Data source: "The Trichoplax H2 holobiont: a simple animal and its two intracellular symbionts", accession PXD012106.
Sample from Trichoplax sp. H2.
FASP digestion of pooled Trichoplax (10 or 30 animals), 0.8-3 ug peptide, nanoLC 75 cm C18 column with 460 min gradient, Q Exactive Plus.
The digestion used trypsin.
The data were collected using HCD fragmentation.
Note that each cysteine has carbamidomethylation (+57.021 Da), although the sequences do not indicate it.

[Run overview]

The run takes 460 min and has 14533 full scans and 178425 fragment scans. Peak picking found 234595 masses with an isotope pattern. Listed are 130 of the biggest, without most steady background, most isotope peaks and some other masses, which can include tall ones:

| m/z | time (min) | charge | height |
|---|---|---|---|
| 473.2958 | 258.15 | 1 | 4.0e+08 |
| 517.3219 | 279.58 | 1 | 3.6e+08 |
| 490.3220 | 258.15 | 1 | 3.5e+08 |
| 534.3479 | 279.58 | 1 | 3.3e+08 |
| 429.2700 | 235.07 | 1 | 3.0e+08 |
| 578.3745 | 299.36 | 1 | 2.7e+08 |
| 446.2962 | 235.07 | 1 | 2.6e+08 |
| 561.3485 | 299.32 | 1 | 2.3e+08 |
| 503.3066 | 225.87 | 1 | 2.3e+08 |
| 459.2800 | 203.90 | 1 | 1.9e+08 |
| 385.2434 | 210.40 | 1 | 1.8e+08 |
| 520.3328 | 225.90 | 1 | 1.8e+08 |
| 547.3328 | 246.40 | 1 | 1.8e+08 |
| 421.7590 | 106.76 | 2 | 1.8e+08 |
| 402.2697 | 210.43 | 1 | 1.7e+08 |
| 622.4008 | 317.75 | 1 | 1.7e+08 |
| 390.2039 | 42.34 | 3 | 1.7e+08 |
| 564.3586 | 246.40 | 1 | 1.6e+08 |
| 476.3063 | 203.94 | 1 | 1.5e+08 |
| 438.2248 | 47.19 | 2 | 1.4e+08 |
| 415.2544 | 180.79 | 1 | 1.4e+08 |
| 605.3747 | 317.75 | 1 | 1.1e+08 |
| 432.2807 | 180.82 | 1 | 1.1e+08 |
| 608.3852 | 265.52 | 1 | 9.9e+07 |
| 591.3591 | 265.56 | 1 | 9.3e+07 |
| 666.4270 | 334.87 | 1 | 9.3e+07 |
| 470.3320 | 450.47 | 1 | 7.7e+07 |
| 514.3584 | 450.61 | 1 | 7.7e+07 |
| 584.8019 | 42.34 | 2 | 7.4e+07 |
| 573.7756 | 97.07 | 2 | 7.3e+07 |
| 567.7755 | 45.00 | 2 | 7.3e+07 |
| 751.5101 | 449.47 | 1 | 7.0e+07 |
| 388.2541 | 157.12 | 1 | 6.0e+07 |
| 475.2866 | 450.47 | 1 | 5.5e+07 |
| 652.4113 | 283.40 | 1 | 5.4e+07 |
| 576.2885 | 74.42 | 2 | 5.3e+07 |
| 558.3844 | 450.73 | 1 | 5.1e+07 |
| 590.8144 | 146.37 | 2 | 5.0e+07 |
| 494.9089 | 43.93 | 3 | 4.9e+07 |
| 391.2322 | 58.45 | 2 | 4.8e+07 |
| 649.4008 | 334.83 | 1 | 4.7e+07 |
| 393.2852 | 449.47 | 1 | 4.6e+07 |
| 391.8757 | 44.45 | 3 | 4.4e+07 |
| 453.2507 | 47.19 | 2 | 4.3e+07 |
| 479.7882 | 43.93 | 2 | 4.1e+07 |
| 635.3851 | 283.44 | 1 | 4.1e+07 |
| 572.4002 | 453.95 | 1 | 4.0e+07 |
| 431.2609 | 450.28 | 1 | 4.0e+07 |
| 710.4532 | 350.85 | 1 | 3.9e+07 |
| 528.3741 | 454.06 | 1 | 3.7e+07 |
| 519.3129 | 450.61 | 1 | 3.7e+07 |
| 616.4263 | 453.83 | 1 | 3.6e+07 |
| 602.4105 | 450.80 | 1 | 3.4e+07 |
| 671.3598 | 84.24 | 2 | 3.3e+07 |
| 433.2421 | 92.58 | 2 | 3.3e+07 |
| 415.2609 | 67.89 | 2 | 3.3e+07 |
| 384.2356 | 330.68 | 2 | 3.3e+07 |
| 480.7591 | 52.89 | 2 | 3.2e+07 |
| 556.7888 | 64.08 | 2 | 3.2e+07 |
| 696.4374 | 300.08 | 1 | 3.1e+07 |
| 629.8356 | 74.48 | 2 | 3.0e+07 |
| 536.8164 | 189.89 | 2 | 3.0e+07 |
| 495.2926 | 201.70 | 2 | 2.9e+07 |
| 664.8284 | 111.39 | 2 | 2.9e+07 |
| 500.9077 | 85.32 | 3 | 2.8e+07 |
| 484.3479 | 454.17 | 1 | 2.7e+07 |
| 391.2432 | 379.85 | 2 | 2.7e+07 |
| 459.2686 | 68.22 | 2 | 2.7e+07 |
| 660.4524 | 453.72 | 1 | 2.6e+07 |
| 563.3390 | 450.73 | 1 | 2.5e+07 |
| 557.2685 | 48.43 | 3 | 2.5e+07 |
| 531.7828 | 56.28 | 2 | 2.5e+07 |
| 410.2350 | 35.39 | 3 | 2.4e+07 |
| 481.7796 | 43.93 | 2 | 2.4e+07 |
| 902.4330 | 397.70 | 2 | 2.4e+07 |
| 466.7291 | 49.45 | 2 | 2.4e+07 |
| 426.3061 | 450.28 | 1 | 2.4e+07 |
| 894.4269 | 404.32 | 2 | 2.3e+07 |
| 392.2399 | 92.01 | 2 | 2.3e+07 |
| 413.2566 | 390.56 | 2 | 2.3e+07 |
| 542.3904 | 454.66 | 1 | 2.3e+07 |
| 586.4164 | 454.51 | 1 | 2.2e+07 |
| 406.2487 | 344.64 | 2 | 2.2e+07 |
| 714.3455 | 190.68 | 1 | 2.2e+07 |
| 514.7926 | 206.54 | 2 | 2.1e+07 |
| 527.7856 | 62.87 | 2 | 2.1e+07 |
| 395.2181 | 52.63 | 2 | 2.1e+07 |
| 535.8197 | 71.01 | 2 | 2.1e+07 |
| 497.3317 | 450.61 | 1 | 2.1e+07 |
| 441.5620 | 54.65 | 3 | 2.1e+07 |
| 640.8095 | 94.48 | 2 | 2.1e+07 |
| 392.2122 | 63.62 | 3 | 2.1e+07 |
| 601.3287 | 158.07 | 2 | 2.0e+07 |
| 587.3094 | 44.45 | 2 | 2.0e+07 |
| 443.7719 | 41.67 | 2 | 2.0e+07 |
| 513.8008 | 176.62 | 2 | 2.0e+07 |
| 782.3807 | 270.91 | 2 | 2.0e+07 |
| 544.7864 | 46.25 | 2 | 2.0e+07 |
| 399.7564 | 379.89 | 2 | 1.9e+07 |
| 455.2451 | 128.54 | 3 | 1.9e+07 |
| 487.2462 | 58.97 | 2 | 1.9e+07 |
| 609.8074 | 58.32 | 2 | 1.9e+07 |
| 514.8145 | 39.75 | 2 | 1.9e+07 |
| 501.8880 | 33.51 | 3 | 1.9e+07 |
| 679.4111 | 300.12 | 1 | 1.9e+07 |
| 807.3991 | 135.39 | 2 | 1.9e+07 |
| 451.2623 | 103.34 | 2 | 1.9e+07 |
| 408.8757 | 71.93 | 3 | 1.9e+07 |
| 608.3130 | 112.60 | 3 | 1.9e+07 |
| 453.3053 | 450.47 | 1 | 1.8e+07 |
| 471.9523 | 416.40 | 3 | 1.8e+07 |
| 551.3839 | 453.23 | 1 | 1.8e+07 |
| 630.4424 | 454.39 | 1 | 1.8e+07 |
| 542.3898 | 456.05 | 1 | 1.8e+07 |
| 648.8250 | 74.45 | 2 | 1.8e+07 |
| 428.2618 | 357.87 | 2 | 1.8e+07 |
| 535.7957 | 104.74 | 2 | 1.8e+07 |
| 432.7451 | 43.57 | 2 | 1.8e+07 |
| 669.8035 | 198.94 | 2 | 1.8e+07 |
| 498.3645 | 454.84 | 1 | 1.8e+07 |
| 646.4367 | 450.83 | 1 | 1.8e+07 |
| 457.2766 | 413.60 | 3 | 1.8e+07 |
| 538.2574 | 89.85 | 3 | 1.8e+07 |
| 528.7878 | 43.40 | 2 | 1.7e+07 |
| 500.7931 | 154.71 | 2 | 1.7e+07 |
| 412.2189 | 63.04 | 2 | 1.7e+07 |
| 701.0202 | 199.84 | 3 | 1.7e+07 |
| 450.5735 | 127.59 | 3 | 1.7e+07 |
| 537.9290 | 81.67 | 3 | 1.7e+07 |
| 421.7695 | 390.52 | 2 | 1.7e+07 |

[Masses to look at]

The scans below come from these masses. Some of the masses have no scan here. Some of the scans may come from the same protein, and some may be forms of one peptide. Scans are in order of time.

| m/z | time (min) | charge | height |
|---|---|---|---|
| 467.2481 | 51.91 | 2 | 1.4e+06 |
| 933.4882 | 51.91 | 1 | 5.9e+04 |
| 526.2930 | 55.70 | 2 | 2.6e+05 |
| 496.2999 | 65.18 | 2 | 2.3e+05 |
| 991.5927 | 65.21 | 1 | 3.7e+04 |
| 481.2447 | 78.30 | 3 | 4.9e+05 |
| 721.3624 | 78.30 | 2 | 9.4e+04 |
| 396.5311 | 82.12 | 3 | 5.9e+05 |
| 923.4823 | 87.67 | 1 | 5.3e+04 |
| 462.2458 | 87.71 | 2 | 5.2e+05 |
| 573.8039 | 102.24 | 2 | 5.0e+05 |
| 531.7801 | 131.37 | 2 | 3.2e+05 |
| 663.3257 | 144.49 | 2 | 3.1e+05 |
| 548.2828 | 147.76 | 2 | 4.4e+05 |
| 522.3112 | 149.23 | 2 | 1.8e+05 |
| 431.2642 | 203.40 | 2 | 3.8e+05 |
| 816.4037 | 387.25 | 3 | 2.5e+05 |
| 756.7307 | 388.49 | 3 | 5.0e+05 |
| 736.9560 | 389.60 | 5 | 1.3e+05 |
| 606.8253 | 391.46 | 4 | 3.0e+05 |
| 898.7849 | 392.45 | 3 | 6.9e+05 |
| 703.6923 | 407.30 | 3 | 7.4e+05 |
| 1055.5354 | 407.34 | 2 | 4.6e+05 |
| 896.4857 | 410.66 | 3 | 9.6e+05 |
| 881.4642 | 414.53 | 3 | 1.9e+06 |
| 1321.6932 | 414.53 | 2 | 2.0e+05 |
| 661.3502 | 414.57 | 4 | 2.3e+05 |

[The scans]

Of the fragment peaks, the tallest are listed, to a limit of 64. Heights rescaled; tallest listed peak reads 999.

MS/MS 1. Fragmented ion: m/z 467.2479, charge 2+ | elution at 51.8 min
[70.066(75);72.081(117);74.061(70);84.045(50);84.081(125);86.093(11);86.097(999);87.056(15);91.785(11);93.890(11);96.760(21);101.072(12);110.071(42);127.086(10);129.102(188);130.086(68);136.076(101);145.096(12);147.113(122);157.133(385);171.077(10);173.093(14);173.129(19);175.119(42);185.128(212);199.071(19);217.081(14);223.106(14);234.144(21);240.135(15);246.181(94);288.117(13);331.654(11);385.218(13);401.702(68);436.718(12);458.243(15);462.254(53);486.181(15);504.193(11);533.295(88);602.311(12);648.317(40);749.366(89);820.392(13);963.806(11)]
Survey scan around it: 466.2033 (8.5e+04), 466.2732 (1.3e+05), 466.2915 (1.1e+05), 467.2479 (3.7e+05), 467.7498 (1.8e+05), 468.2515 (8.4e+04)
Assignment: LATDASEVK
Posterior probability: 99%
Marked peaks:
| m/z | ion |
|---|---|
| 72.08 | immonium V |
| 74.06 | immonium T |
| 84.05 | immonium E-H2O |
| 84.08 | immonium K-NH3 |
| 86.10 | immonium L/I |
| 129.10 | y1-H2O |
| 130.09 | y1-NH3 |
| 145.10 | int(AT-CO) |
| 147.11 | y1 |
| 157.13 | a2 |
| 173.09 | int(AT) |
| 185.13 | b2 |
| 199.07 | int(TD-H2O) |
| 217.08 | int(TD) |
| 246.18 | y2 |
| 288.12 | int(ATD) |
| 401.70 | y8-H2O²⁺ |
| 458.24 | prec-H2O²⁺ |
| 462.25 | y4 |
| 533.30 | y5 |
| 648.32 | y6 |
| 749.37 | y7 |

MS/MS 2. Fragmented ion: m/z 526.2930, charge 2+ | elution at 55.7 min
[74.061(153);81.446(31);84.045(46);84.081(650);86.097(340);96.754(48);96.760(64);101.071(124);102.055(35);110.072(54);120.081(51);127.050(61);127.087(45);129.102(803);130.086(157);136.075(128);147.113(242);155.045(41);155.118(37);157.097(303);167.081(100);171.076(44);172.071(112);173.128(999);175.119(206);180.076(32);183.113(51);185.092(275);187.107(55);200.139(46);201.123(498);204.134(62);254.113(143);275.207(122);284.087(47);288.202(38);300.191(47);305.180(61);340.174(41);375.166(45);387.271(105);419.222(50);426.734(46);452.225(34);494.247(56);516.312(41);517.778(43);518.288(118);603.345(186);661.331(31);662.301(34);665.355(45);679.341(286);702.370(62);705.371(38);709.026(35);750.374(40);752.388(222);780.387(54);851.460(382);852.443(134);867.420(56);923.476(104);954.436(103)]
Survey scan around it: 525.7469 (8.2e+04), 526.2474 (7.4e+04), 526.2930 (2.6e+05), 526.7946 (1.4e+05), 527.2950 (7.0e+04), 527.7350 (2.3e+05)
Assignment: TVVSFGGEKK
Posterior probability: 99%
Marked peaks:
| m/z | ion |
|---|---|
| 74.06 | a1 |
| 84.05 | immonium E-H2O |
| 84.08 | immonium K-NH3 |
| 102.06 | immonium E |
| 120.08 | immonium F |
| 129.10 | y1-H2O |
| 130.09 | y1-NH3 |
| 147.11 | y1 |
| 173.13 | a2 |
| 183.11 | b2-H2O |
| 201.12 | b2 |
| 275.21 | y2 |
| 300.19 | b3 |
| 517.78 | prec-NH3²⁺ |
| 518.29 | y5 |
| 665.36 | y6 |
| 752.39 | y7 |
| 851.46 | y8 |
Likely interfering peptide: GNEM(ox)SEVLR [z=2] - b2 172.07, y1 175.12, y2 288.20, y3 387.27, y4 516.31, y5 603.35, y6 750.37

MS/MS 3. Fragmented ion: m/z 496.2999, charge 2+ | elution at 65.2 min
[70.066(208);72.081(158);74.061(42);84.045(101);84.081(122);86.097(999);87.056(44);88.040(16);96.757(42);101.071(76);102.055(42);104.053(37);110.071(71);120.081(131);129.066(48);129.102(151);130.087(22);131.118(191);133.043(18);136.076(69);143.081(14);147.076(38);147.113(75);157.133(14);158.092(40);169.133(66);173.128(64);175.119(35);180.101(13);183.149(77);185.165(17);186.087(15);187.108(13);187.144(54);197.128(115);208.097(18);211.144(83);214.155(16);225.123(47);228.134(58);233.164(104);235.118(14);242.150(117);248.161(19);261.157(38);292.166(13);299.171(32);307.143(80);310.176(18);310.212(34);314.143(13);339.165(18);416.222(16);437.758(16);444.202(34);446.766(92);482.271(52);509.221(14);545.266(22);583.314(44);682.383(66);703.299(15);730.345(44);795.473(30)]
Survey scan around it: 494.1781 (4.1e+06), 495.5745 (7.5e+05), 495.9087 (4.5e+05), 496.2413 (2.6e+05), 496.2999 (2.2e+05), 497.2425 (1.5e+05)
Assignment: VPLVTPHTK
Posterior probability: 99%
Marked peaks:
| m/z | ion |
|---|---|
| 70.07 | immonium P |
| 72.08 | immonium V |
| 74.06 | immonium T |
| 84.08 | immonium K-NH3 |
| 86.10 | immonium L/I |
| 110.07 | immonium H |
| 129.10 | y1-H2O |
| 130.09 | y1-NH3 |
| 147.11 | y1 |
| 169.13 | a2 |
| 183.15 | int(PL-CO) |
| 197.13 | b2 |
| 211.14 | int(PL) |
| 235.12 | int(PH) |
| 248.16 | y2 |
| 292.17 | y5²⁺ |
| 310.21 | b3 |
| 437.76 | y8-H2O²⁺ |
| 446.77 | y8²⁺ |
| 482.27 | y4 |
| 583.31 | y5 |
| 682.38 | y6 |
| 795.47 | y7 |

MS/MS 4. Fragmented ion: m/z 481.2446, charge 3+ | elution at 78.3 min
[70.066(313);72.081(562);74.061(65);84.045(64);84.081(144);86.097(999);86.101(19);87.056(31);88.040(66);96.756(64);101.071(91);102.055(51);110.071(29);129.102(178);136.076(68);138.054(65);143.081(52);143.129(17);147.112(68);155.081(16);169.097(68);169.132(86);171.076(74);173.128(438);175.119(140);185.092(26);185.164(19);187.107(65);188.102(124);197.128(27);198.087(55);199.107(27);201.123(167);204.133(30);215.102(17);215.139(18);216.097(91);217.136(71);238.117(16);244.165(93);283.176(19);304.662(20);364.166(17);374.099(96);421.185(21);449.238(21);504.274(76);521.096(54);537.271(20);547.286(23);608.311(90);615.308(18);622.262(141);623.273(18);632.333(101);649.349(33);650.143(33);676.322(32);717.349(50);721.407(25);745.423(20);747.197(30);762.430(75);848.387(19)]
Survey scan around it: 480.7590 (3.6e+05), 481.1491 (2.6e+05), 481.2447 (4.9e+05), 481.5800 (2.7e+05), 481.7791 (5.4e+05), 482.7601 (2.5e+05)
Assignment: HGQTLALVGGSGCGK
Posterior probability: 99%
Marked peaks:
| m/z | ion |
|---|---|
| 72.08 | immonium V |
| 74.06 | y1²⁺ |
| 84.05 | immonium Q-NH3 |
| 84.08 | immonium K-NH3 |
| 86.10 | immonium L/I |
| 101.07 | immonium Q |
| 110.07 | immonium H |
| 129.10 | y1-H2O |
| 147.11 | y1 |
| 187.11 | y2-NH3 |
| 204.13 | y2 |
| 304.66 | b6²⁺ |
| 364.17 | y3 |
| 421.19 | y4 |
| 537.27 | b5 |
| 608.31 | b6 |
| 615.31 | y13-H2O²⁺ |
| 622.26 | y7 |
| 721.41 | b7 |

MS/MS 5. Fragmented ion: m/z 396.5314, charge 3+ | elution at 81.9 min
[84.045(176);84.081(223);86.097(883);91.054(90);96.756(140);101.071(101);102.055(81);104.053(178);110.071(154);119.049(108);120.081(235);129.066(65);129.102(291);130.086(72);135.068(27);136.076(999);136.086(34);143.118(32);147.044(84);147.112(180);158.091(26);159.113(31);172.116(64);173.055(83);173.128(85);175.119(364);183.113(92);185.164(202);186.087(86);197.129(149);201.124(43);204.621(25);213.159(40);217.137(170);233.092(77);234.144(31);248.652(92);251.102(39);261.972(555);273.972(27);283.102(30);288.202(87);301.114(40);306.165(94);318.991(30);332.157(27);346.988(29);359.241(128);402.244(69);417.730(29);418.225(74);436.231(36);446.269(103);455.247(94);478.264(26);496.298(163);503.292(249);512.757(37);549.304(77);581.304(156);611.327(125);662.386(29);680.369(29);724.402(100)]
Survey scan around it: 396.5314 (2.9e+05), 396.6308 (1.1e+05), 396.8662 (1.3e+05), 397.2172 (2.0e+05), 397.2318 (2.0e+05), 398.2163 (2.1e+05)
Assignment: YDGQLDHALR
Posterior probability: 99%
Marked peaks:
| m/z | ion |
|---|---|
| 84.05 | immonium Q-NH3 |
| 86.10 | immonium L/I |
| 101.07 | immonium Q |
| 110.07 | immonium H |
| 136.08 | immonium Y |
| 158.09 | y1-NH3 |
| 173.06 | int(DG) |
| 175.12 | y1 |
| 186.09 | int(GQ) |
| 248.65 | y4²⁺ |
| 251.10 | a2 |
| 288.20 | y2 |
| 301.11 | int(DGQ) |
| 306.17 | y5²⁺ |
| 359.24 | y3 |
| 417.73 | y7-H2O²⁺ |
| 418.23 | y7-NH3²⁺ |
| 455.25 | y8²⁺ |
| 496.30 | y4 |
| 512.76 | y9²⁺ |
| 611.33 | y5 |
| 724.40 | y6 |

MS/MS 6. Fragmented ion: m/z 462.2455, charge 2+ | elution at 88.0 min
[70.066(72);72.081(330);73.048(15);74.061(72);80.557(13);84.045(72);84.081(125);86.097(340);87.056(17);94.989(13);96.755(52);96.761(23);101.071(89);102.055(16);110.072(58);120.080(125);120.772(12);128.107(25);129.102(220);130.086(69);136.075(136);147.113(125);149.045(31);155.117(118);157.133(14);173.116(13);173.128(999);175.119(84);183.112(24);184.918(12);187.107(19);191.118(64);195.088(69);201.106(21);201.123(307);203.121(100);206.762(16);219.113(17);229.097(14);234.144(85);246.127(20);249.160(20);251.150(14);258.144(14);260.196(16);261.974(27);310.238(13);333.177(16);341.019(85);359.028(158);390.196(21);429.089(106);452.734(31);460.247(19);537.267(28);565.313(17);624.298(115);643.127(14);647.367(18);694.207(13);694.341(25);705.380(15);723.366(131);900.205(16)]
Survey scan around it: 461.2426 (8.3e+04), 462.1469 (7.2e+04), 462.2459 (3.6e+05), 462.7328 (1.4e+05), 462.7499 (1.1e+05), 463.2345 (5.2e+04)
Relative to scan 2, the neutral mass is about 128.10 Da lighter. Recurring here: that scan's b2 and y1. Shifted by that mass: scan 2's y5 to 390.20 (y4 here), y6 to 537.27 (y5 here), y7 to 624.30 (y6 here), y8 to 723.37 (y7 here).
Assignment: TVVSFGGEK
Posterior probability: 99%
Marked peaks:
| m/z | ion |
|---|---|
| 72.08 | immonium V |
| 74.06 | a1 |
| 84.05 | immonium E-H2O |
| 84.08 | immonium K-NH3 |
| 102.06 | immonium E |
| 120.08 | immonium F |
| 129.10 | y1-H2O |
| 130.09 | y1-NH3 |
| 147.11 | y1 |
| 173.13 | a2 |
| 183.11 | b2-H2O |
| 187.11 | int(VS) |
| 201.12 | b2 |
| 258.14 | y2-H2O |
| 333.18 | y3 |
| 390.20 | y4 |
| 537.27 | y5 |
| 624.30 | y6 |
| 723.37 | y7 |

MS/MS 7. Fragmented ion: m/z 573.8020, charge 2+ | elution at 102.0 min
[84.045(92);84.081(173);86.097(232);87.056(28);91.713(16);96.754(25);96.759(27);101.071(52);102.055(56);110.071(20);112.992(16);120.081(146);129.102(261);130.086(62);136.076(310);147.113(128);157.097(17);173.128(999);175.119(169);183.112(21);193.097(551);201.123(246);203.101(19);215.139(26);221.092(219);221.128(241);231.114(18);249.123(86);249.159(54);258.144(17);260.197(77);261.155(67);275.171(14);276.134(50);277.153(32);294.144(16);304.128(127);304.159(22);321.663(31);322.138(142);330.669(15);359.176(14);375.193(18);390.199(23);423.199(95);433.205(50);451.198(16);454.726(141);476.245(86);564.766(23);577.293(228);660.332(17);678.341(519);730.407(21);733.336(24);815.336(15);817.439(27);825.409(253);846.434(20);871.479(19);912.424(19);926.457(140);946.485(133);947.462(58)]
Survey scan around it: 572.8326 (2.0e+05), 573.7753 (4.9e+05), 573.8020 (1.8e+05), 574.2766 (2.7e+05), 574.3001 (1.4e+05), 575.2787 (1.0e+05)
Assignment: TVESLNLENK
Posterior probability: 99%
Marked peaks:
| m/z | ion |
|---|---|
| 84.05 | immonium E-H2O |
| 84.08 | immonium K-NH3 |
| 86.10 | immonium L/I |
| 87.06 | immonium N |
| 102.06 | immonium E |
| 129.10 | y1-H2O |
| 130.09 | y1-NH3 |
| 147.11 | y1 |
| 173.13 | a2 |
| 183.11 | b2-H2O |
| 201.12 | b2 |
| 261.16 | y2 |
| 390.20 | y3 |
| 730.41 | y6 |
| 817.44 | y7 |
| 946.49 | y8 |
Likely interfering peptide: GYTFTTTAER [z=2] - y1 175.12, b2 221.09, y2 304.16, b3 322.14, y4 476.25, y5 577.29, y6 678.34, y7 825.41, y8 926.46

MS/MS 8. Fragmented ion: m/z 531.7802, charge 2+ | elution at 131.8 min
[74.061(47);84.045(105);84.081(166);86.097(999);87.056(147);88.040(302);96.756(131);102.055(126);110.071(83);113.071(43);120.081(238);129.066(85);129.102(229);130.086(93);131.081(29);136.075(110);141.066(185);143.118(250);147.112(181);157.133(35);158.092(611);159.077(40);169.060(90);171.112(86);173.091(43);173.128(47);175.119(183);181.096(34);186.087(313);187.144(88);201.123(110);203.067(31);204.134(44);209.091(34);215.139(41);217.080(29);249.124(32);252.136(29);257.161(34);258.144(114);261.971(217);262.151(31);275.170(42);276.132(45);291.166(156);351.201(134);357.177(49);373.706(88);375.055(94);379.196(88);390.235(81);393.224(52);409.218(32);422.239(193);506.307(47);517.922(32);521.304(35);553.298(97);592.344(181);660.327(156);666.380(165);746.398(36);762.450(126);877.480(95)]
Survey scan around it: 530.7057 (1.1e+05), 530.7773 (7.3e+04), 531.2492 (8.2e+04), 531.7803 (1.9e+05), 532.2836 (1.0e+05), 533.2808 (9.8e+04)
Assignment: NADGIAVFQK
Posterior probability: 99%
Marked peaks:
| m/z | ion |
|---|---|
| 84.05 | immonium Q-NH3 |
| 84.08 | immonium K-NH3 |
| 86.10 | immonium L/I |
| 87.06 | a1 |
| 88.04 | immonium D |
| 120.08 | immonium F |
| 129.10 | y1-H2O |
| 130.09 | y1-NH3 |
| 143.12 | int(GI-CO) |
| 147.11 | y1 |
| 158.09 | a2 |
| 169.06 | b2-NH3 |
| 171.11 | int(GI) |
| 186.09 | b2 |
| 257.16 | y2-H2O |
| 258.14 | y2-NH3 |
| 275.17 | y2 |
| 276.13 | int(FQ) |
| 357.18 | int(ADGI) |
| 422.24 | y3 |
| 521.30 | y4 |
| 592.34 | y5 |
| 762.45 | y7 |
| 877.48 | y8 |

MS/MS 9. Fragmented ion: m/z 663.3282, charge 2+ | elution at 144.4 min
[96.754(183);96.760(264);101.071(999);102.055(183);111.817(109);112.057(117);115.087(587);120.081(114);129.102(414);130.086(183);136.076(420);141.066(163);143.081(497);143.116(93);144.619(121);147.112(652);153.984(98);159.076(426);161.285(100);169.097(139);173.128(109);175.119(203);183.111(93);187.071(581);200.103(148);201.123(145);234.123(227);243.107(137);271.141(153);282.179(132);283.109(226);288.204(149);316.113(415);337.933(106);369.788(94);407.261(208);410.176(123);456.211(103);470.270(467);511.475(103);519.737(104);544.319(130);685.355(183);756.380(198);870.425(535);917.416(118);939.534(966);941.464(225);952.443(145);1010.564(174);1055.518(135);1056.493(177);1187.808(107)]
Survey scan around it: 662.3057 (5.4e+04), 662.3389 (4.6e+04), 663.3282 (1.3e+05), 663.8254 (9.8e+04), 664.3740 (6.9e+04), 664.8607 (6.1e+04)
Assignment: AAQNANAYDFIK
Posterior probability: 99%
Marked peaks:
| m/z | ion |
|---|---|
| 101.07 | immonium Q |
| 115.09 | a2 |
| 120.08 | immonium F |
| 129.10 | y1-H2O |
| 130.09 | y1-NH3 |
| 136.08 | immonium Y |
| 143.08 | b2 |
| 147.11 | y1 |
| 271.14 | b3 |
| 407.26 | y3 |
| 685.36 | y5 |
| 756.38 | y6 |
| 870.43 | y7 |
| 941.46 | y8 |
| 1055.52 | y9 |

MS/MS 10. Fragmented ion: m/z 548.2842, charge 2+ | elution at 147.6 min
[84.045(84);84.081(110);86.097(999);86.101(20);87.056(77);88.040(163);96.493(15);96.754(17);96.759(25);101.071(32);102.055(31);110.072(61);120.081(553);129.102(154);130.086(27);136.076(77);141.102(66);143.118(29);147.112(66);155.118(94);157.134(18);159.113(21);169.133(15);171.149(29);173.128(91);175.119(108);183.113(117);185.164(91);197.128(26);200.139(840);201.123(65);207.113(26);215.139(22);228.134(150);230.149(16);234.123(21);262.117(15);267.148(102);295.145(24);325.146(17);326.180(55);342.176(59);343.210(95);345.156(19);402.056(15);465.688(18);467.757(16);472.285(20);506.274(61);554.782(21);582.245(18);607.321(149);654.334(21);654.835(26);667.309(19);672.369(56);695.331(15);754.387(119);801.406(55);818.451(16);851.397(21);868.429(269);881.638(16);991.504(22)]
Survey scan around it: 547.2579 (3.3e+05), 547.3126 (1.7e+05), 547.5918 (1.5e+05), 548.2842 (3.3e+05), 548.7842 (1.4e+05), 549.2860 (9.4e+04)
Assignment: NINFTYPAR
Posterior probability: 99%
Marked peaks:
| m/z | ion |
|---|---|
| 86.10 | immonium L/I |
| 87.06 | a1 |
| 120.08 | immonium F |
| 136.08 | immonium Y |
| 175.12 | y1 |
| 200.14 | a2 |
| 228.13 | b2 |
| 234.12 | int(NF-CO) |
| 262.12 | int(NF) |
| 325.15 | b3-NH3 |
| 326.18 | y3-NH3 |
| 342.18 | b3 |
| 343.21 | y3 |
| 506.27 | y4 |
| 607.32 | y5 |
| 754.39 | y6 |
| 851.40 | y7-NH3 |
| 868.43 | y7 |

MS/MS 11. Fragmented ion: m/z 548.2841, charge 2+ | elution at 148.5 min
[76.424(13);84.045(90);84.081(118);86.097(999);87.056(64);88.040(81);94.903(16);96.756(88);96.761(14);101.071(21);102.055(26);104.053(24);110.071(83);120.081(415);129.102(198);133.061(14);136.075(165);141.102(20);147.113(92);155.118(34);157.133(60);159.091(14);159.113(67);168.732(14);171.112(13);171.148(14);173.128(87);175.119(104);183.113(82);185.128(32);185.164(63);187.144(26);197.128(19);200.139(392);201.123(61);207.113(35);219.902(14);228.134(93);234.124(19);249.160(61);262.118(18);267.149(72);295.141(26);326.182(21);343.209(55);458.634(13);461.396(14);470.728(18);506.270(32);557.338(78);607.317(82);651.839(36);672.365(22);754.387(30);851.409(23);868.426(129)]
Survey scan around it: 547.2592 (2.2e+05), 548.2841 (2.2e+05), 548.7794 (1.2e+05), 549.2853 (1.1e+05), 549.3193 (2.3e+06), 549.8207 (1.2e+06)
The same precursor as scan 10. Shared peaks include that scan's b2, y1, y3, y4, y5, y6 and y7.
Assignment: NINFTYPAR
Posterior probability: 99%
Marked peaks:
| m/z | ion |
|---|---|
| 86.10 | immonium L/I |
| 87.06 | a1 |
| 120.08 | immonium F |
| 136.08 | immonium Y |
| 175.12 | y1 |
| 200.14 | a2 |
| 228.13 | b2 |
| 234.12 | int(NF-CO) |
| 262.12 | int(NF) |
| 326.18 | y3-NH3 |
| 343.21 | y3 |
| 506.27 | y4 |
| 607.32 | y5 |
| 754.39 | y6 |
| 851.41 | y7-NH3 |
| 868.43 | y7 |

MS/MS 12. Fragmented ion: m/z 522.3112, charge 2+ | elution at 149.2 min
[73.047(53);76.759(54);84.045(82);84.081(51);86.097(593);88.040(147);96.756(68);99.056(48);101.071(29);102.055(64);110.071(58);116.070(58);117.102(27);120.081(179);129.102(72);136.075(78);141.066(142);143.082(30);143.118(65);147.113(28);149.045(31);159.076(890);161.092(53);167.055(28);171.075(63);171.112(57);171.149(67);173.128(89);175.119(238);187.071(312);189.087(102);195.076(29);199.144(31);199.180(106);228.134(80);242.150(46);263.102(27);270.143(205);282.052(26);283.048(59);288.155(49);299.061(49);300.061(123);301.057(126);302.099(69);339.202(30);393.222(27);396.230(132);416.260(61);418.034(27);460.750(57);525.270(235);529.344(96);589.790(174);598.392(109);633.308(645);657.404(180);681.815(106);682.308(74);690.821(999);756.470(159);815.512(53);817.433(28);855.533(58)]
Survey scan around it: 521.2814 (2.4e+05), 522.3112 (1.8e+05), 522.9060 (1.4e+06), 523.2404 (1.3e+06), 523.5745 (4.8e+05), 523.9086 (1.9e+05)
Assignment: STVVQLIQR
Posterior probability: 90%
Marked peaks:
| m/z | ion |
|---|---|
| 84.05 | immonium Q-NH3 |
| 86.10 | immonium L/I |
| 101.07 | immonium Q |
| 161.09 | a2 |
| 171.08 | b2-H2O |
| 175.12 | y1 |
| 189.09 | b2 |
| 270.14 | b3-H2O |
| 288.16 | b3 |
| 416.26 | y3 |
| 529.34 | y4 |
| 657.40 | y5 |
| 756.47 | y6 |
| 855.53 | y7 |

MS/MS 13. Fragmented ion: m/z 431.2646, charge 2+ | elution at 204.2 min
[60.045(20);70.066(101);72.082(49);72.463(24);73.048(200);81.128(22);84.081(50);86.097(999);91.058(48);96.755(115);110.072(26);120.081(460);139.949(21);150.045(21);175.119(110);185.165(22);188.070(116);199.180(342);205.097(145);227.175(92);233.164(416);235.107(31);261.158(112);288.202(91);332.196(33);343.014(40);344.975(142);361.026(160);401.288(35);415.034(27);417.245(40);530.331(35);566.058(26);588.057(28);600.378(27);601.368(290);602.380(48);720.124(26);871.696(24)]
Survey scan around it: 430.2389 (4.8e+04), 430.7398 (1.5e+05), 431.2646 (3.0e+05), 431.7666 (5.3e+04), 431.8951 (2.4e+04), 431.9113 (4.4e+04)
Assignment: LFAILER
Posterior probability: 85%
Other possibilities: another sequence or form (confidence 15%)
Marked peaks:
| m/z | ion |
|---|---|
| 86.10 | immonium L/I |
| 120.08 | immonium F |
| 175.12 | y1 |
| 199.18 | int(IL-CO) |
| 227.18 | int(IL) |
| 233.16 | a2 |
| 261.16 | b2 |
| 332.20 | b3 |
| 417.25 | y3 |
| 530.33 | y4 |
| 601.37 | y5 |

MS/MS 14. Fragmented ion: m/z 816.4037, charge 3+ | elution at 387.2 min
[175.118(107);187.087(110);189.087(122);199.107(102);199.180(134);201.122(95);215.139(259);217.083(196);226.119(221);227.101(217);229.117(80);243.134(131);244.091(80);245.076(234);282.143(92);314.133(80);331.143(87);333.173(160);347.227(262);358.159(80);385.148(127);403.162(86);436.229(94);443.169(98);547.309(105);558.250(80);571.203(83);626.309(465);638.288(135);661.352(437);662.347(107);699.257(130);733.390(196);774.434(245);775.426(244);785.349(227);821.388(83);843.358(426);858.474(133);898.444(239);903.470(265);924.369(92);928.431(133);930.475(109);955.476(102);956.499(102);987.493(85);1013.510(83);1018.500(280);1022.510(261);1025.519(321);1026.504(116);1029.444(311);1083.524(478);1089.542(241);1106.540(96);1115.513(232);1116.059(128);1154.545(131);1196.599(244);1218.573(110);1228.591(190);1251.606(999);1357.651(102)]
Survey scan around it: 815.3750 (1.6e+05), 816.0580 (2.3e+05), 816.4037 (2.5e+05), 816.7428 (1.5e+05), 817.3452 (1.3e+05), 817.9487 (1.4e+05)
Assignment: SANIHDFIQGLPESYETLVGEK
Posterior probability: 90%
Marked peaks:
| m/z | ion |
|---|---|
| 314.13 | int(PES) |
| 333.17 | y3 |
| 436.23 | int(ANIH) |
| 626.31 | y11²⁺ |
| 638.29 | b6 |
| 775.43 | y7 |
| 785.35 | b7 |
| 898.44 | b8 |
| 1022.51 | y18-H2O²⁺ |
| 1025.52 | y9 |
| 1026.50 | b9 |
| 1083.52 | b10 |
| 1154.55 | y10 |
| 1196.60 | b11 |
| 1251.61 | y11 |
Likely interfering peptide: DTWANLREELEADELNAESLK [z=3] - b2 217.08, y3 347.23, b3 403.16, y5 547.31, y6 661.35, y7 774.43, y9 1018.50, y10 1089.54, b9 1115.51, b10 1228.59

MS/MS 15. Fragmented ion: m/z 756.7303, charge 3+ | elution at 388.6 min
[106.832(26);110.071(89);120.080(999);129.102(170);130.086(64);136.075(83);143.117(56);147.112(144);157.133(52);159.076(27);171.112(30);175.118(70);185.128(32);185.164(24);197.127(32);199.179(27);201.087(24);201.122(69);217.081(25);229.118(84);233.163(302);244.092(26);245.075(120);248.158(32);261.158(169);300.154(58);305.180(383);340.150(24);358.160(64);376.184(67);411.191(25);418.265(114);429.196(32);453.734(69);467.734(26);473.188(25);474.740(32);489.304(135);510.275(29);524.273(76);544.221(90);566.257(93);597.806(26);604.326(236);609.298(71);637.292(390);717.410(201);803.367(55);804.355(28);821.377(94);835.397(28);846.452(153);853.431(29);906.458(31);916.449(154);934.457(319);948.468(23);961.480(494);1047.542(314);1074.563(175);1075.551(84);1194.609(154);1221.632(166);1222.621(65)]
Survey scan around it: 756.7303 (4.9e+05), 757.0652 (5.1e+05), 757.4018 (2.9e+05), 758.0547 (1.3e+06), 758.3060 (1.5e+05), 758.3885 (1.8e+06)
Assignment: VAEEHAPSIIFIDEIDAIGTK
Posterior probability: 99%
Marked peaks:
| m/z | ion |
|---|---|
| 110.07 | immonium H |
| 120.08 | immonium F |
| 129.10 | y1-H2O |
| 130.09 | y1-NH3 |
| 143.12 | a2 |
| 147.11 | y1 |
| 157.13 | int(AI-CO) |
| 159.08 | int(GT) |
| 171.11 | b2 |
| 185.13 | int(AI) |
| 201.09 | int(AE) |
| 201.12 | y4-NH3²⁺ |
| 217.08 | int(DE-CO) |
| 229.12 | int(ID) |
| 233.16 | int(IF-CO) |
| 245.08 | int(DE) |
| 248.16 | y2 |
| 261.16 | int(IF) |
| 300.15 | b3 |
| 305.18 | y3 |
| 340.15 | int(IDE-H2O) |
| 358.16 | int(IDE) |
| 376.18 | int(FID) |
| 411.19 | b8²⁺ |
| 418.27 | y4 |
| 429.20 | b4 |
| 467.73 | b9²⁺ |
| 473.19 | int(DEID) |
| 489.30 | y5 |
| 524.27 | b10²⁺ |
| 566.26 | b5 |
| 597.81 | b11²⁺ |
| 604.33 | y6 |
| 609.30 | a6 |
| 637.29 | b6 |
| 717.41 | y7 |
| 803.37 | b8-H2O |
| 821.38 | b8 |
| 846.45 | y8 |
| 906.46 | a9 |
| 916.45 | b9-H2O |
| 934.46 | b9 |
| 961.48 | y9 |
| 1047.54 | b10 |
| 1074.56 | y10 |
| 1194.61 | b11 |
| 1221.63 | y11 |

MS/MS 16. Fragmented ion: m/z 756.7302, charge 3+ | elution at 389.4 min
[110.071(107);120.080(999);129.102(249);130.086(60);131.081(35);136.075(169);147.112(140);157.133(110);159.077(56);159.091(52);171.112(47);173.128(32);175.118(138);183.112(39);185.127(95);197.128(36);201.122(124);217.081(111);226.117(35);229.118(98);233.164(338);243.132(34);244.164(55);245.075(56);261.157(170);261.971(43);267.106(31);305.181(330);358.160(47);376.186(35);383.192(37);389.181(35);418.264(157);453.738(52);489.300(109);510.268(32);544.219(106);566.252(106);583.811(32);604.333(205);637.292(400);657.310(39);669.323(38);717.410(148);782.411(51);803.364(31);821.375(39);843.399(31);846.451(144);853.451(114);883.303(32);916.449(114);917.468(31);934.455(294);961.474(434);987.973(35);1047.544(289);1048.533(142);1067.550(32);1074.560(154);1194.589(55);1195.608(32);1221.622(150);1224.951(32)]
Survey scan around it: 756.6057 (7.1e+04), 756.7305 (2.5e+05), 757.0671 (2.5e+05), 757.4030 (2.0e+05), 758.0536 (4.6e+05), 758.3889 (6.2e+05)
Same precursor as scan 15. Shared peaks include scan 15's y4, y5, y6, y7, y8, y9, y10 and y11.
Assignment: VAEEHAPSIIFIDEIDAIGTK
Posterior probability: 99%
Marked peaks:
| m/z | ion |
|---|---|
| 110.07 | immonium H |
| 120.08 | immonium F |
| 129.10 | y1-H2O |
| 130.09 | y1-NH3 |
| 131.08 | int(GT-CO) |
| 147.11 | y1 |
| 157.13 | int(AI-CO) |
| 159.08 | int(GT) |
| 171.11 | b2 |
| 185.13 | int(AI) |
| 201.12 | y4-NH3²⁺ |
| 217.08 | int(DE-CO) |
| 229.12 | int(ID) |
| 233.16 | int(IF-CO) |
| 243.13 | int(EI) |
| 245.08 | int(DE) |
| 261.16 | int(IF) |
| 267.11 | int(EH) |
| 305.18 | y3 |
| 358.16 | int(IDE) |
| 376.19 | int(FID) |
| 418.26 | y4 |
| 489.30 | y5 |
| 566.25 | b5 |
| 604.33 | y6 |
| 637.29 | b6 |
| 717.41 | y7 |
| 803.36 | b8-H2O |
| 821.38 | b8 |
| 846.45 | y8 |
| 916.45 | b9-H2O |
| 934.46 | b9 |
| 961.47 | y9 |
| 1047.54 | b10 |
| 1074.56 | y10 |
| 1221.62 | y11 |

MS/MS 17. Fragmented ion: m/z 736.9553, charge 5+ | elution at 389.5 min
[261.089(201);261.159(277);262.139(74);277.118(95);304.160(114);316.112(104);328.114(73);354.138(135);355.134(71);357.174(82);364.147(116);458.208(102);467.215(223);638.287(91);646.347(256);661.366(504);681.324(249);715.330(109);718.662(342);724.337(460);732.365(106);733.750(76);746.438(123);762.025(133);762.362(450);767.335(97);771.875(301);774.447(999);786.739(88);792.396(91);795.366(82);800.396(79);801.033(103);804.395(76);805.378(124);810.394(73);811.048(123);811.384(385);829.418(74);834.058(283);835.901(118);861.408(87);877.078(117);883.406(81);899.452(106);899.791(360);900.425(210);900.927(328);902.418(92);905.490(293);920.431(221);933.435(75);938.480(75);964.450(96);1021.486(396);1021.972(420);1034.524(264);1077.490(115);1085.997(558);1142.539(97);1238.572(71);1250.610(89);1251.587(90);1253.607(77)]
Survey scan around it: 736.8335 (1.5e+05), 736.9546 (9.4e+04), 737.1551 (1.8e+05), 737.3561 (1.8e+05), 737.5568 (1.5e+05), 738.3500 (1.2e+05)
Assignment: IRDYLIMESEFIENQEQLRPQDEKNEEER
Posterior probability: 99%
Marked peaks:
| m/z | ion |
|---|---|
| 261.09 | int(ME) |
| 261.16 | int(FI) |
| 277.12 | int(EF) |
| 304.16 | y2 |
| 357.17 | int(IEN) |
| 364.15 | int(SEF) |
| 458.21 | y7-H2O²⁺ |
| 467.22 | y7²⁺ |
| 661.37 | b5 |
| 681.32 | y16³⁺ |
| 715.33 | y11²⁺ |
| 724.34 | y17³⁺ |
| 762.03 | y18³⁺ |
| 771.88 | y12²⁺ |
| 774.45 | b6 |
| 804.40 | y6 |
| 811.05 | y19³⁺ |
| 835.90 | y13²⁺ |
| 900.43 | y14²⁺ |
| 900.93 | y14²⁺ 13C |
| 905.49 | b7 |
| 933.44 | y7 |
| 964.45 | y15²⁺ |
| 1021.49 | y16²⁺ |
| 1034.52 | b8 |
| 1077.49 | y17-NH3²⁺ |
| 1086.00 | y17²⁺ |
| 1142.54 | y18²⁺ |
| 1250.61 | b10 |

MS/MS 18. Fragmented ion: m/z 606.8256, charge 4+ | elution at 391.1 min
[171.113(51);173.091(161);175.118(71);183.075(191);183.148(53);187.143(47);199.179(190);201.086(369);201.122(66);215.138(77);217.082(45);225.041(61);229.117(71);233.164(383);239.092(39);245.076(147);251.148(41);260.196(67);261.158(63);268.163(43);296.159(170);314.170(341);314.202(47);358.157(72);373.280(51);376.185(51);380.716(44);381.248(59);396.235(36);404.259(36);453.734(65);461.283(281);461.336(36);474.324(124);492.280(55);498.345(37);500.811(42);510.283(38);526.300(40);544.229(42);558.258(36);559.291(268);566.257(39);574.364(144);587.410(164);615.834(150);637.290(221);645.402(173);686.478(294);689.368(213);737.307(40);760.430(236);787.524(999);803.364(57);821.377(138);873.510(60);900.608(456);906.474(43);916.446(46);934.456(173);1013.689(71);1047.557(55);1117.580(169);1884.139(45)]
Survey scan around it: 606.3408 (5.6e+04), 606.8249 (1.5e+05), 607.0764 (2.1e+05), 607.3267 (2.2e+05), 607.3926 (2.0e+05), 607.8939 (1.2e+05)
Compared with scan 15, the neutral mass is about 156.10 Da heavier. The peaks in common include that scan's b2, b5, b6, b8 and b9. Moved by the same mass: that scan's y2 to 404.26 (y3 here), y3 to 461.28 (y4 here), y4 to 574.36 (y5 here), y5 to 645.40 (y6 here), y6 to 760.43 (y7 here).
Assignment: VAEEHAPSIIFIDEIDAIGTKR
Posterior probability: 99%
Marked peaks:
| m/z | ion |
|---|---|
| 171.11 | b2 |
| 175.12 | y1 |
| 314.20 | y6-H2O²⁺ |
| 358.16 | int(IDE) |
| 376.19 | int(FID) |
| 380.72 | y7²⁺ |
| 404.26 | y3 |
| 461.28 | y4 |
| 559.29 | y10²⁺ |
| 566.26 | b5 |
| 574.36 | y5 |
| 615.83 | y11²⁺ |
| 637.29 | b6 |
| 645.40 | y6 |
| 689.37 | y12²⁺ |
| 760.43 | y7 |
| 803.36 | b8-H2O |
| 821.38 | b8 |
| 873.51 | y8 |
| 916.45 | b9-H2O |
| 934.46 | b9 |
| 1117.58 | y10 |

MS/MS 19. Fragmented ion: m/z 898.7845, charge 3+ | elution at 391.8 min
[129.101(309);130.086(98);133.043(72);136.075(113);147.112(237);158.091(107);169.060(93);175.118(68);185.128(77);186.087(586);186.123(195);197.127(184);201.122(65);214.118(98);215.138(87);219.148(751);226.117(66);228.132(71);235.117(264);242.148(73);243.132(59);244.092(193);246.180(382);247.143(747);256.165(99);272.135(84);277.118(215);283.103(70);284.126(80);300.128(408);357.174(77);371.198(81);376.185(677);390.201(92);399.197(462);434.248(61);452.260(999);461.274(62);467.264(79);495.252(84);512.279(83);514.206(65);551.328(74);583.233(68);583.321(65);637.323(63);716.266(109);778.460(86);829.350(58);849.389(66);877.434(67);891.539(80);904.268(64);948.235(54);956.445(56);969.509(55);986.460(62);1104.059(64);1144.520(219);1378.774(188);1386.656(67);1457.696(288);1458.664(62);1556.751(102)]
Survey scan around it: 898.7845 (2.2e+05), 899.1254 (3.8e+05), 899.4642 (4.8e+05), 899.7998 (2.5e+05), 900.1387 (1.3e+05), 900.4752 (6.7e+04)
Assignment: NANVLAALQDGAVAELGTHDELMDVK
Posterior probability: 99%
Marked peaks:
| m/z | ion |
|---|---|
| 129.10 | y1-H2O |
| 130.09 | y1-NH3 |
| 147.11 | y1 |
| 158.09 | a2 |
| 169.06 | b2-NH3 |
| 186.09 | b2 |
| 228.13 | int(GAV) |
| 242.15 | int(AVA) |
| 244.09 | int(DGA) |
| 246.18 | y2 |
| 256.17 | int(LAA) |
| 272.14 | a3 |
| 283.10 | b3-NH3 |
| 300.13 | b3 |
| 357.17 | int(LQD) |
| 399.20 | b4 |
| 495.25 | b5-NH3 |
| 512.28 | b5 |
| 583.32 | b6 |
| 637.32 | b7-NH3 |
| 849.39 | y7 |
| 986.46 | y8 |
| 1144.52 | y10 |
| 1386.66 | y12 |
| 1457.70 | y13 |
| 1556.75 | y14 |
Likely interfering peptide: VFELPADETSDISDTALLNLVPHAK [z=3] - b2 247.14, b3 376.19, y4 452.26, y5 551.33, y8 891.54

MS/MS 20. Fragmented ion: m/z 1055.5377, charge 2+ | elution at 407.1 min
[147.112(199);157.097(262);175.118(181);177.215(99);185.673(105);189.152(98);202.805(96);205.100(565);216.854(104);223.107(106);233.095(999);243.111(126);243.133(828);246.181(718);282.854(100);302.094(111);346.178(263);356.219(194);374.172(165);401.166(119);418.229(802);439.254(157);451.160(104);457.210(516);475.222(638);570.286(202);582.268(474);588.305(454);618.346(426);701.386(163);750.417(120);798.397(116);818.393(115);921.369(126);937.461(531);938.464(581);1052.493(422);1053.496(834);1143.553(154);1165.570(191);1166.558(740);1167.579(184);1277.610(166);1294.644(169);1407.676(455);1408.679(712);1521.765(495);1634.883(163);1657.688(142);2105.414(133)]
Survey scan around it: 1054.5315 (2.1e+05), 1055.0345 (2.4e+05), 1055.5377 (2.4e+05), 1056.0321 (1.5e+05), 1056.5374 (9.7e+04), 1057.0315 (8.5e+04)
Assignment: TMLELLNQLDGFDSIGDVK isolated at M+2
Posterior probability: 98%
Marked peaks:
| m/z | ion |
|---|---|
| 147.11 | y1 |
| 205.10 | a2 |
| 233.10 | b2 |
| 243.11 | int(NQ) |
| 243.13 | int(LE) |
| 246.18 | y2 |
| 346.18 | b3 |
| 356.22 | int(LEL) |
| 374.17 | int(MLE) |
| 418.23 | y4 |
| 457.21 | b4-H2O |
| 475.22 | b4 |
| 588.31 | b5 |
| 618.35 | y6 |
| 701.39 | b6 |
| 937.46 | y9 |
| 938.46 | y9 13C |
| 1052.49 | y10 |
| 1053.50 | y10 13C |
| 1165.57 | y11 |
| 1407.68 | y13 |
| 1408.68 | y13 13C |

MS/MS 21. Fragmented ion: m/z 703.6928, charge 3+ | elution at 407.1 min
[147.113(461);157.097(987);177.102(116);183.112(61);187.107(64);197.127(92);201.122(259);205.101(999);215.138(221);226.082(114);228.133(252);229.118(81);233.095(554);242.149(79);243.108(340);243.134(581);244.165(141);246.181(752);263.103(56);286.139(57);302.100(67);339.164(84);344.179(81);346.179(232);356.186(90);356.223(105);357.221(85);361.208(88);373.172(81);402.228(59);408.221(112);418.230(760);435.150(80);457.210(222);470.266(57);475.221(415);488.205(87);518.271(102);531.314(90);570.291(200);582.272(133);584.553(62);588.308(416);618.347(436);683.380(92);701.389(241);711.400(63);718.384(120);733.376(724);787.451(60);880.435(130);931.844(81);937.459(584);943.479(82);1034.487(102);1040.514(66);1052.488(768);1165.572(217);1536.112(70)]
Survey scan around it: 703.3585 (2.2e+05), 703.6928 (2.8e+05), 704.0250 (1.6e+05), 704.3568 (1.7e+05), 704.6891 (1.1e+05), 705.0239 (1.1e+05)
Assignment: TMLELLNQLDGFDSIGDVK isolated at M+1
Posterior probability: 99%
Marked peaks:
| m/z | ion |
|---|---|
| 147.11 | y1 |
| 183.11 | int(SI-H2O) |
| 201.12 | int(SI) |
| 205.10 | a2 |
| 215.14 | int(LE-CO) |
| 228.13 | int(LN) |
| 229.12 | int(LD) |
| 233.10 | b2 |
| 242.15 | int(QL) |
| 243.11 | int(NQ) |
| 243.13 | int(LE) |
| 246.18 | y2 |
| 263.10 | int(FD) |
| 286.14 | int(LDG) |
| 344.18 | y3-NH3 |
| 346.18 | b3 |
| 361.21 | y3 |
| 373.17 | int(DSIG) |
| 418.23 | y4 |
| 435.15 | int(DGFD) |
| 457.21 | b4-H2O |
| 475.22 | b4 |
| 531.31 | y5 |
| 570.29 | b5-H2O |
| 588.31 | b5 |
| 618.35 | y6 |
| 683.38 | b6-H2O |
| 701.39 | b6 |
| 733.38 | y7 |
| 880.44 | y8 |
| 937.46 | y9 |
| 1034.49 | y10-H2O |
| 1052.49 | y10 |
| 1165.57 | y11 |

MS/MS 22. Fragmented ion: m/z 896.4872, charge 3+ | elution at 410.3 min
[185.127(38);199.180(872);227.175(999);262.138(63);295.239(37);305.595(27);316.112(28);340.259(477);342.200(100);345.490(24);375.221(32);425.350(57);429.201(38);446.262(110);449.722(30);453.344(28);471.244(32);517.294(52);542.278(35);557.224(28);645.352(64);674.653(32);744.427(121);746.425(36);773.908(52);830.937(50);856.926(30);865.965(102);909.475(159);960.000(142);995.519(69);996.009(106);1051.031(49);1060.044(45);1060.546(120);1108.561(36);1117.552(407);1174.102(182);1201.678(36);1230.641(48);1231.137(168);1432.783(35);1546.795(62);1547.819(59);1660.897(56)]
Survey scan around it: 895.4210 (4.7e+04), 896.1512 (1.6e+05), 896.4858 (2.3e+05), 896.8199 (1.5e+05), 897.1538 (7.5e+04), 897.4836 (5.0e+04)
Assignment: ILLLDEATSALDTESEKIVQAALDK isolated at M+1
Posterior probability: 99%
Marked peaks:
| m/z | ion |
|---|---|
| 185.13 | int(AL) |
| 199.18 | a2 |
| 227.18 | b2 |
| 262.14 | y2 |
| 316.11 | int(DEA) |
| 340.26 | b3 |
| 342.20 | int(LLD) |
| 375.22 | y3 |
| 425.35 | a4 |
| 429.20 | int(LDEA) |
| 446.26 | y4 |
| 453.34 | b4 |
| 471.24 | int(LLDE) |
| 517.29 | y5 |
| 645.35 | y6 |
| 744.43 | y7 |
| 773.91 | y14²⁺ |
| 865.97 | y16²⁺ |
| 909.48 | y17²⁺ |
| 960.00 | y18²⁺ |
| 995.52 | y19²⁺ |
| 1051.03 | y20-H2O²⁺ |
| 1060.04 | y20²⁺ |
| 1060.55 | y20²⁺ 13C |
| 1108.56 | y21-H2O²⁺ |
| 1117.55 | y21²⁺ |
| 1174.10 | y22²⁺ |
| 1201.68 | y11 |
| 1230.64 | y23²⁺ |
| 1231.14 | y23²⁺ 13C |
| 1546.80 | y14 |

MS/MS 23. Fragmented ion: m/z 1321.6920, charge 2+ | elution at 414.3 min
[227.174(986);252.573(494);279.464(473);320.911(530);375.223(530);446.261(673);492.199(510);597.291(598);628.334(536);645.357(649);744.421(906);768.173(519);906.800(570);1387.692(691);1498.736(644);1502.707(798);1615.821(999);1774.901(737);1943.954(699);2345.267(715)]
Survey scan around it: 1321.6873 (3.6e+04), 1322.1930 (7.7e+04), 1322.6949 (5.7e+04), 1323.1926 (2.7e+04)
Assignment: ILLLDEATSALDNESEAIVQAALDK
Posterior probability: 90%
Marked peaks:
| m/z | ion |
|---|---|
| 227.17 | b2 |
| 375.22 | y3 |
| 446.26 | y4 |
| 628.33 | y6-NH3 |
| 645.36 | y6 |
| 744.42 | y7 |
| 1387.69 | y13 |
| 1498.74 | b14 |
| 1502.71 | y14 |
| 1615.82 | y15 |

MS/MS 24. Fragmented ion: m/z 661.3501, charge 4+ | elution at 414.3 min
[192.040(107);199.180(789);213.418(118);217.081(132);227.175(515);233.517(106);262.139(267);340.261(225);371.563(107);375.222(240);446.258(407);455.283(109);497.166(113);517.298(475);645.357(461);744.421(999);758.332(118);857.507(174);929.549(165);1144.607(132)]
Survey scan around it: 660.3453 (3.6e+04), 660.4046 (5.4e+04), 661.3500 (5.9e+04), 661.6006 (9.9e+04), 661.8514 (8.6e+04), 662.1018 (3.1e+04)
The same neutral mass as scan 23, at another charge and at about the same time. The peaks in common include scan 23's b2, y3, y4, y6 and y7.
Assignment: ILLLDEATSALDNESEAIVQAALDK
Posterior probability: 90%
Marked peaks:
| m/z | ion |
|---|---|
| 199.18 | a2 |
| 217.08 | int(ES) |
| 227.18 | b2 |
| 262.14 | y2 |
| 340.26 | b3 |
| 375.22 | y3 |
| 446.26 | y4 |
| 455.28 | int(LLLD) |
| 517.30 | y5 |
| 645.36 | y6 |
| 744.42 | y7 |
| 857.51 | y8 |
| 1144.61 | y11 |

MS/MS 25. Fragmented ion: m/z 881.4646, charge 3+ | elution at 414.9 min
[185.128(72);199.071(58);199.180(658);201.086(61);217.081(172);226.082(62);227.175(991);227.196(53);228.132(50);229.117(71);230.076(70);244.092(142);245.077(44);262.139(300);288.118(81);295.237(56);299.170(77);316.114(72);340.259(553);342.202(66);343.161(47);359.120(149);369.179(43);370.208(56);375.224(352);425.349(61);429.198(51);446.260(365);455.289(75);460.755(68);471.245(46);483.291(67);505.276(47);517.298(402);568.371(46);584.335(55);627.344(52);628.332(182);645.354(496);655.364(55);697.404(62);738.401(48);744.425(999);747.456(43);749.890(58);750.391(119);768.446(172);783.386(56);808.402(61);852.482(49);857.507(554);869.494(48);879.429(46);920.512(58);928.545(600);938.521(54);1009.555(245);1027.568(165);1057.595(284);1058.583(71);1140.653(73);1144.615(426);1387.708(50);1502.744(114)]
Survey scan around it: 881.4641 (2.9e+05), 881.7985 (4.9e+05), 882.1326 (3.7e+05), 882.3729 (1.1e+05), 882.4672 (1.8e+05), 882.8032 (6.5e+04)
The same neutral mass as scan 24, at another charge. The peaks in common include that scan's y2, y3, y4, y5, y6, y7, y8 and y11.
Assignment: ILLLDEATSALDNESEAIVQAALDK
Posterior probability: 99%
Marked peaks:
| m/z | ion |
|---|---|
| 185.13 | int(AL) |
| 199.07 | int(ES-H2O) |
| 199.18 | a2 |
| 201.09 | int(EA) |
| 217.08 | int(ES) |
| 226.08 | int(NE-H2O) |
| 227.18 | b2 |
| 228.13 | int(VQ) |
| 229.12 | int(LD) |
| 230.08 | int(DN) |
| 244.09 | int(NE) |
| 245.08 | int(DE) |
| 262.14 | y2 |
| 288.12 | int(SEA) |
| 299.17 | int(VQA) |
| 316.11 | int(DEA) |
| 340.26 | b3 |
| 342.20 | int(LLD) |
| 343.16 | int(LDN) |
| 359.12 | int(DNE) |
| 370.21 | int(VQAA) |
| 375.22 | y3 |
| 429.20 | int(LDEA) |
| 446.26 | y4 |
| 455.29 | int(LLLD) |
| 471.25 | int(LLDE) |
| 517.30 | y5 |
| 568.37 | b5 |
| 627.34 | y6-H2O |
| 628.33 | y6-NH3 |
| 645.35 | y6 |
| 697.40 | b6 |
| 744.43 | y7 |
| 768.45 | b7 |
| 808.40 | y15²⁺ |
| 857.51 | y8 |
| 869.49 | b8 |
| 928.55 | y9 |
| 938.52 | b9-H2O |
| 1009.56 | b10-H2O |
| 1027.57 | b10 |
| 1057.60 | y10 |
| 1140.65 | b11 |
| 1144.62 | y11 |
| 1387.71 | y13 |
| 1502.74 | y14 |

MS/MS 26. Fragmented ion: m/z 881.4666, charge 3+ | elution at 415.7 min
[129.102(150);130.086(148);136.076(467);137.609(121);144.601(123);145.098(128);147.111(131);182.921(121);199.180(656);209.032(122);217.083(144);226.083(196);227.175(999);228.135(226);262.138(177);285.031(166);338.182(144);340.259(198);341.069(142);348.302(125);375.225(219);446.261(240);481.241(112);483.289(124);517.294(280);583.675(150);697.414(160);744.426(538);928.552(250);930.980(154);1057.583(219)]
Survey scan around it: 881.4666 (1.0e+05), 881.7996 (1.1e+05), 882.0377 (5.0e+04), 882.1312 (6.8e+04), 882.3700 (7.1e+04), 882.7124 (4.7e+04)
The same precursor as scan 25. Recurring here: scan 25's b6, y2, y3, y4, y5, y7, y9 and y10.
Assignment: ILLLDEATSALDNESEAIVQAALDK
Posterior probability: 90%
Marked peaks:
| m/z | ion |
|---|---|
| 129.10 | y1-H2O |
| 130.09 | y1-NH3 |
| 147.11 | y1 |
| 199.18 | a2 |
| 217.08 | int(ES) |
| 227.18 | b2 |
| 228.14 | int(VQ) |
| 262.14 | y2 |
| 340.26 | b3 |
| 375.23 | y3 |
| 446.26 | y4 |
| 517.29 | y5 |
| 697.41 | b6 |
| 744.43 | y7 |
| 928.55 | y9 |
| 1057.58 | y10 |

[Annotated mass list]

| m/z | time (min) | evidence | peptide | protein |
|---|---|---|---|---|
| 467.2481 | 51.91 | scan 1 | LATDASEVK | Uncharacterized protein (B3RRZ8) |
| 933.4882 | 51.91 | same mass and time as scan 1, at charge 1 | LATDASEVK | Uncharacterized protein (B3RRZ8) |
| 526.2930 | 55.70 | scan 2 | TVVSFGGEKK | Uncharacterized protein (B3RRZ8) |
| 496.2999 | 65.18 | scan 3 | VPLVTPHTK | 26S proteasome regulatory chain 4 (B3SAJ1) |
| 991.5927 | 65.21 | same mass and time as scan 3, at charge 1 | VPLVTPHTK | 26S proteasome regulatory chain 4 (B3SAJ1) |
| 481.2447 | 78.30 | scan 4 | HGQTLALVGGSGCGK | Uncharacterized protein (B3RRZ8) |
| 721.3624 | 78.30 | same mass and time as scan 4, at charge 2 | HGQTLALVGGSGCGK | Uncharacterized protein (B3RRZ8) |
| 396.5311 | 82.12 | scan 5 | YDGQLDHALR | Uncharacterized protein (B3RRZ8) |
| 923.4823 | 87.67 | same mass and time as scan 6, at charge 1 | TVVSFGGEK | Uncharacterized protein (B3RRZ8) |
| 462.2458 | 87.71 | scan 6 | TVVSFGGEK | Uncharacterized protein (B3RRZ8) |
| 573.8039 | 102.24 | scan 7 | TVESLNLENK | Uncharacterized protein (B3RRZ8) |
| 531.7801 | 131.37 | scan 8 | NADGIAVFQK | Uncharacterized protein (B3RRZ8) |
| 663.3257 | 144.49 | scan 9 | AAQNANAYDFIK | Uncharacterized protein (B3RRZ8) |
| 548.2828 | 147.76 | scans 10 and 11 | NINFTYPAR | Uncharacterized protein (B3RRZ8) |
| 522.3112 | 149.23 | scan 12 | STVVQLIQR | Uncharacterized protein (B3RRZ8) |
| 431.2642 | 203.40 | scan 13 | LFAILER | Uncharacterized protein (B3RRZ8) |
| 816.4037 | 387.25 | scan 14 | SANIHDFIQGLPESYETLVGEK | a variant or close relative of Uncharacterized protein (B3RRZ8) |
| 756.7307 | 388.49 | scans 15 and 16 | VAEEHAPSIIFIDEIDAIGTK | 26S proteasome regulatory chain 4 (B3SAJ1) |
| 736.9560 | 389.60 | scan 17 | IRDYLIMESEFIENQEQLRPQDEKNEEER | 26S proteasome regulatory chain 4 (B3SAJ1) |
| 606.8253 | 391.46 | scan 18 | VAEEHAPSIIFIDEIDAIGTKR | 26S proteasome regulatory chain 4 (B3SAJ1) |
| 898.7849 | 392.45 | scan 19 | NANVLAALQDGAVAELGTHDELMDVK | Uncharacterized protein (B3RRZ8) |
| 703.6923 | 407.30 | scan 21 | TMLELLNQLDGFDSIGDVK isolated at M+1 | 26S proteasome regulatory chain 4 (B3SAJ1) |
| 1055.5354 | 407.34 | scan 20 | TMLELLNQLDGFDSIGDVK isolated at M+2 | 26S proteasome regulatory chain 4 (B3SAJ1) |
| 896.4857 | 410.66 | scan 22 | ILLLDEATSALDTESEKIVQAALDK isolated at M+1 | Uncharacterized protein (B3RRZ8) |
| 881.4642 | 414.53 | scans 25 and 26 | ILLLDEATSALDNESEAIVQAALDK | Uncharacterized protein (B3RRZ8) |
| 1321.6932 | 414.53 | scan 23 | ILLLDEATSALDNESEAIVQAALDK | Uncharacterized protein (B3RRZ8) |
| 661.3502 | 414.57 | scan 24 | ILLLDEATSALDNESEAIVQAALDK | Uncharacterized protein (B3RRZ8) |

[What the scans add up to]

- Scans 1, 2, 4, 5, 6, 7, 8, 9, 10, 11, 12, 13, 14, 19, 22, 23, 24, 25 and 26: 15 peptides of Uncharacterized protein (TRIADDRAFT_54423, B3RRZ8, Trichoplax adhaerens) or of its close relatives.
- Scans 3, 15, 16, 17, 18, 20 and 21: 5 peptides of 26S proteasome regulatory chain 4 (TRIADDRAFT_36673, B3SAJ1, Trichoplax adhaerens). These scans cover residues 21-29, 40-68, 245-266 and 281-299 of its 413 residues.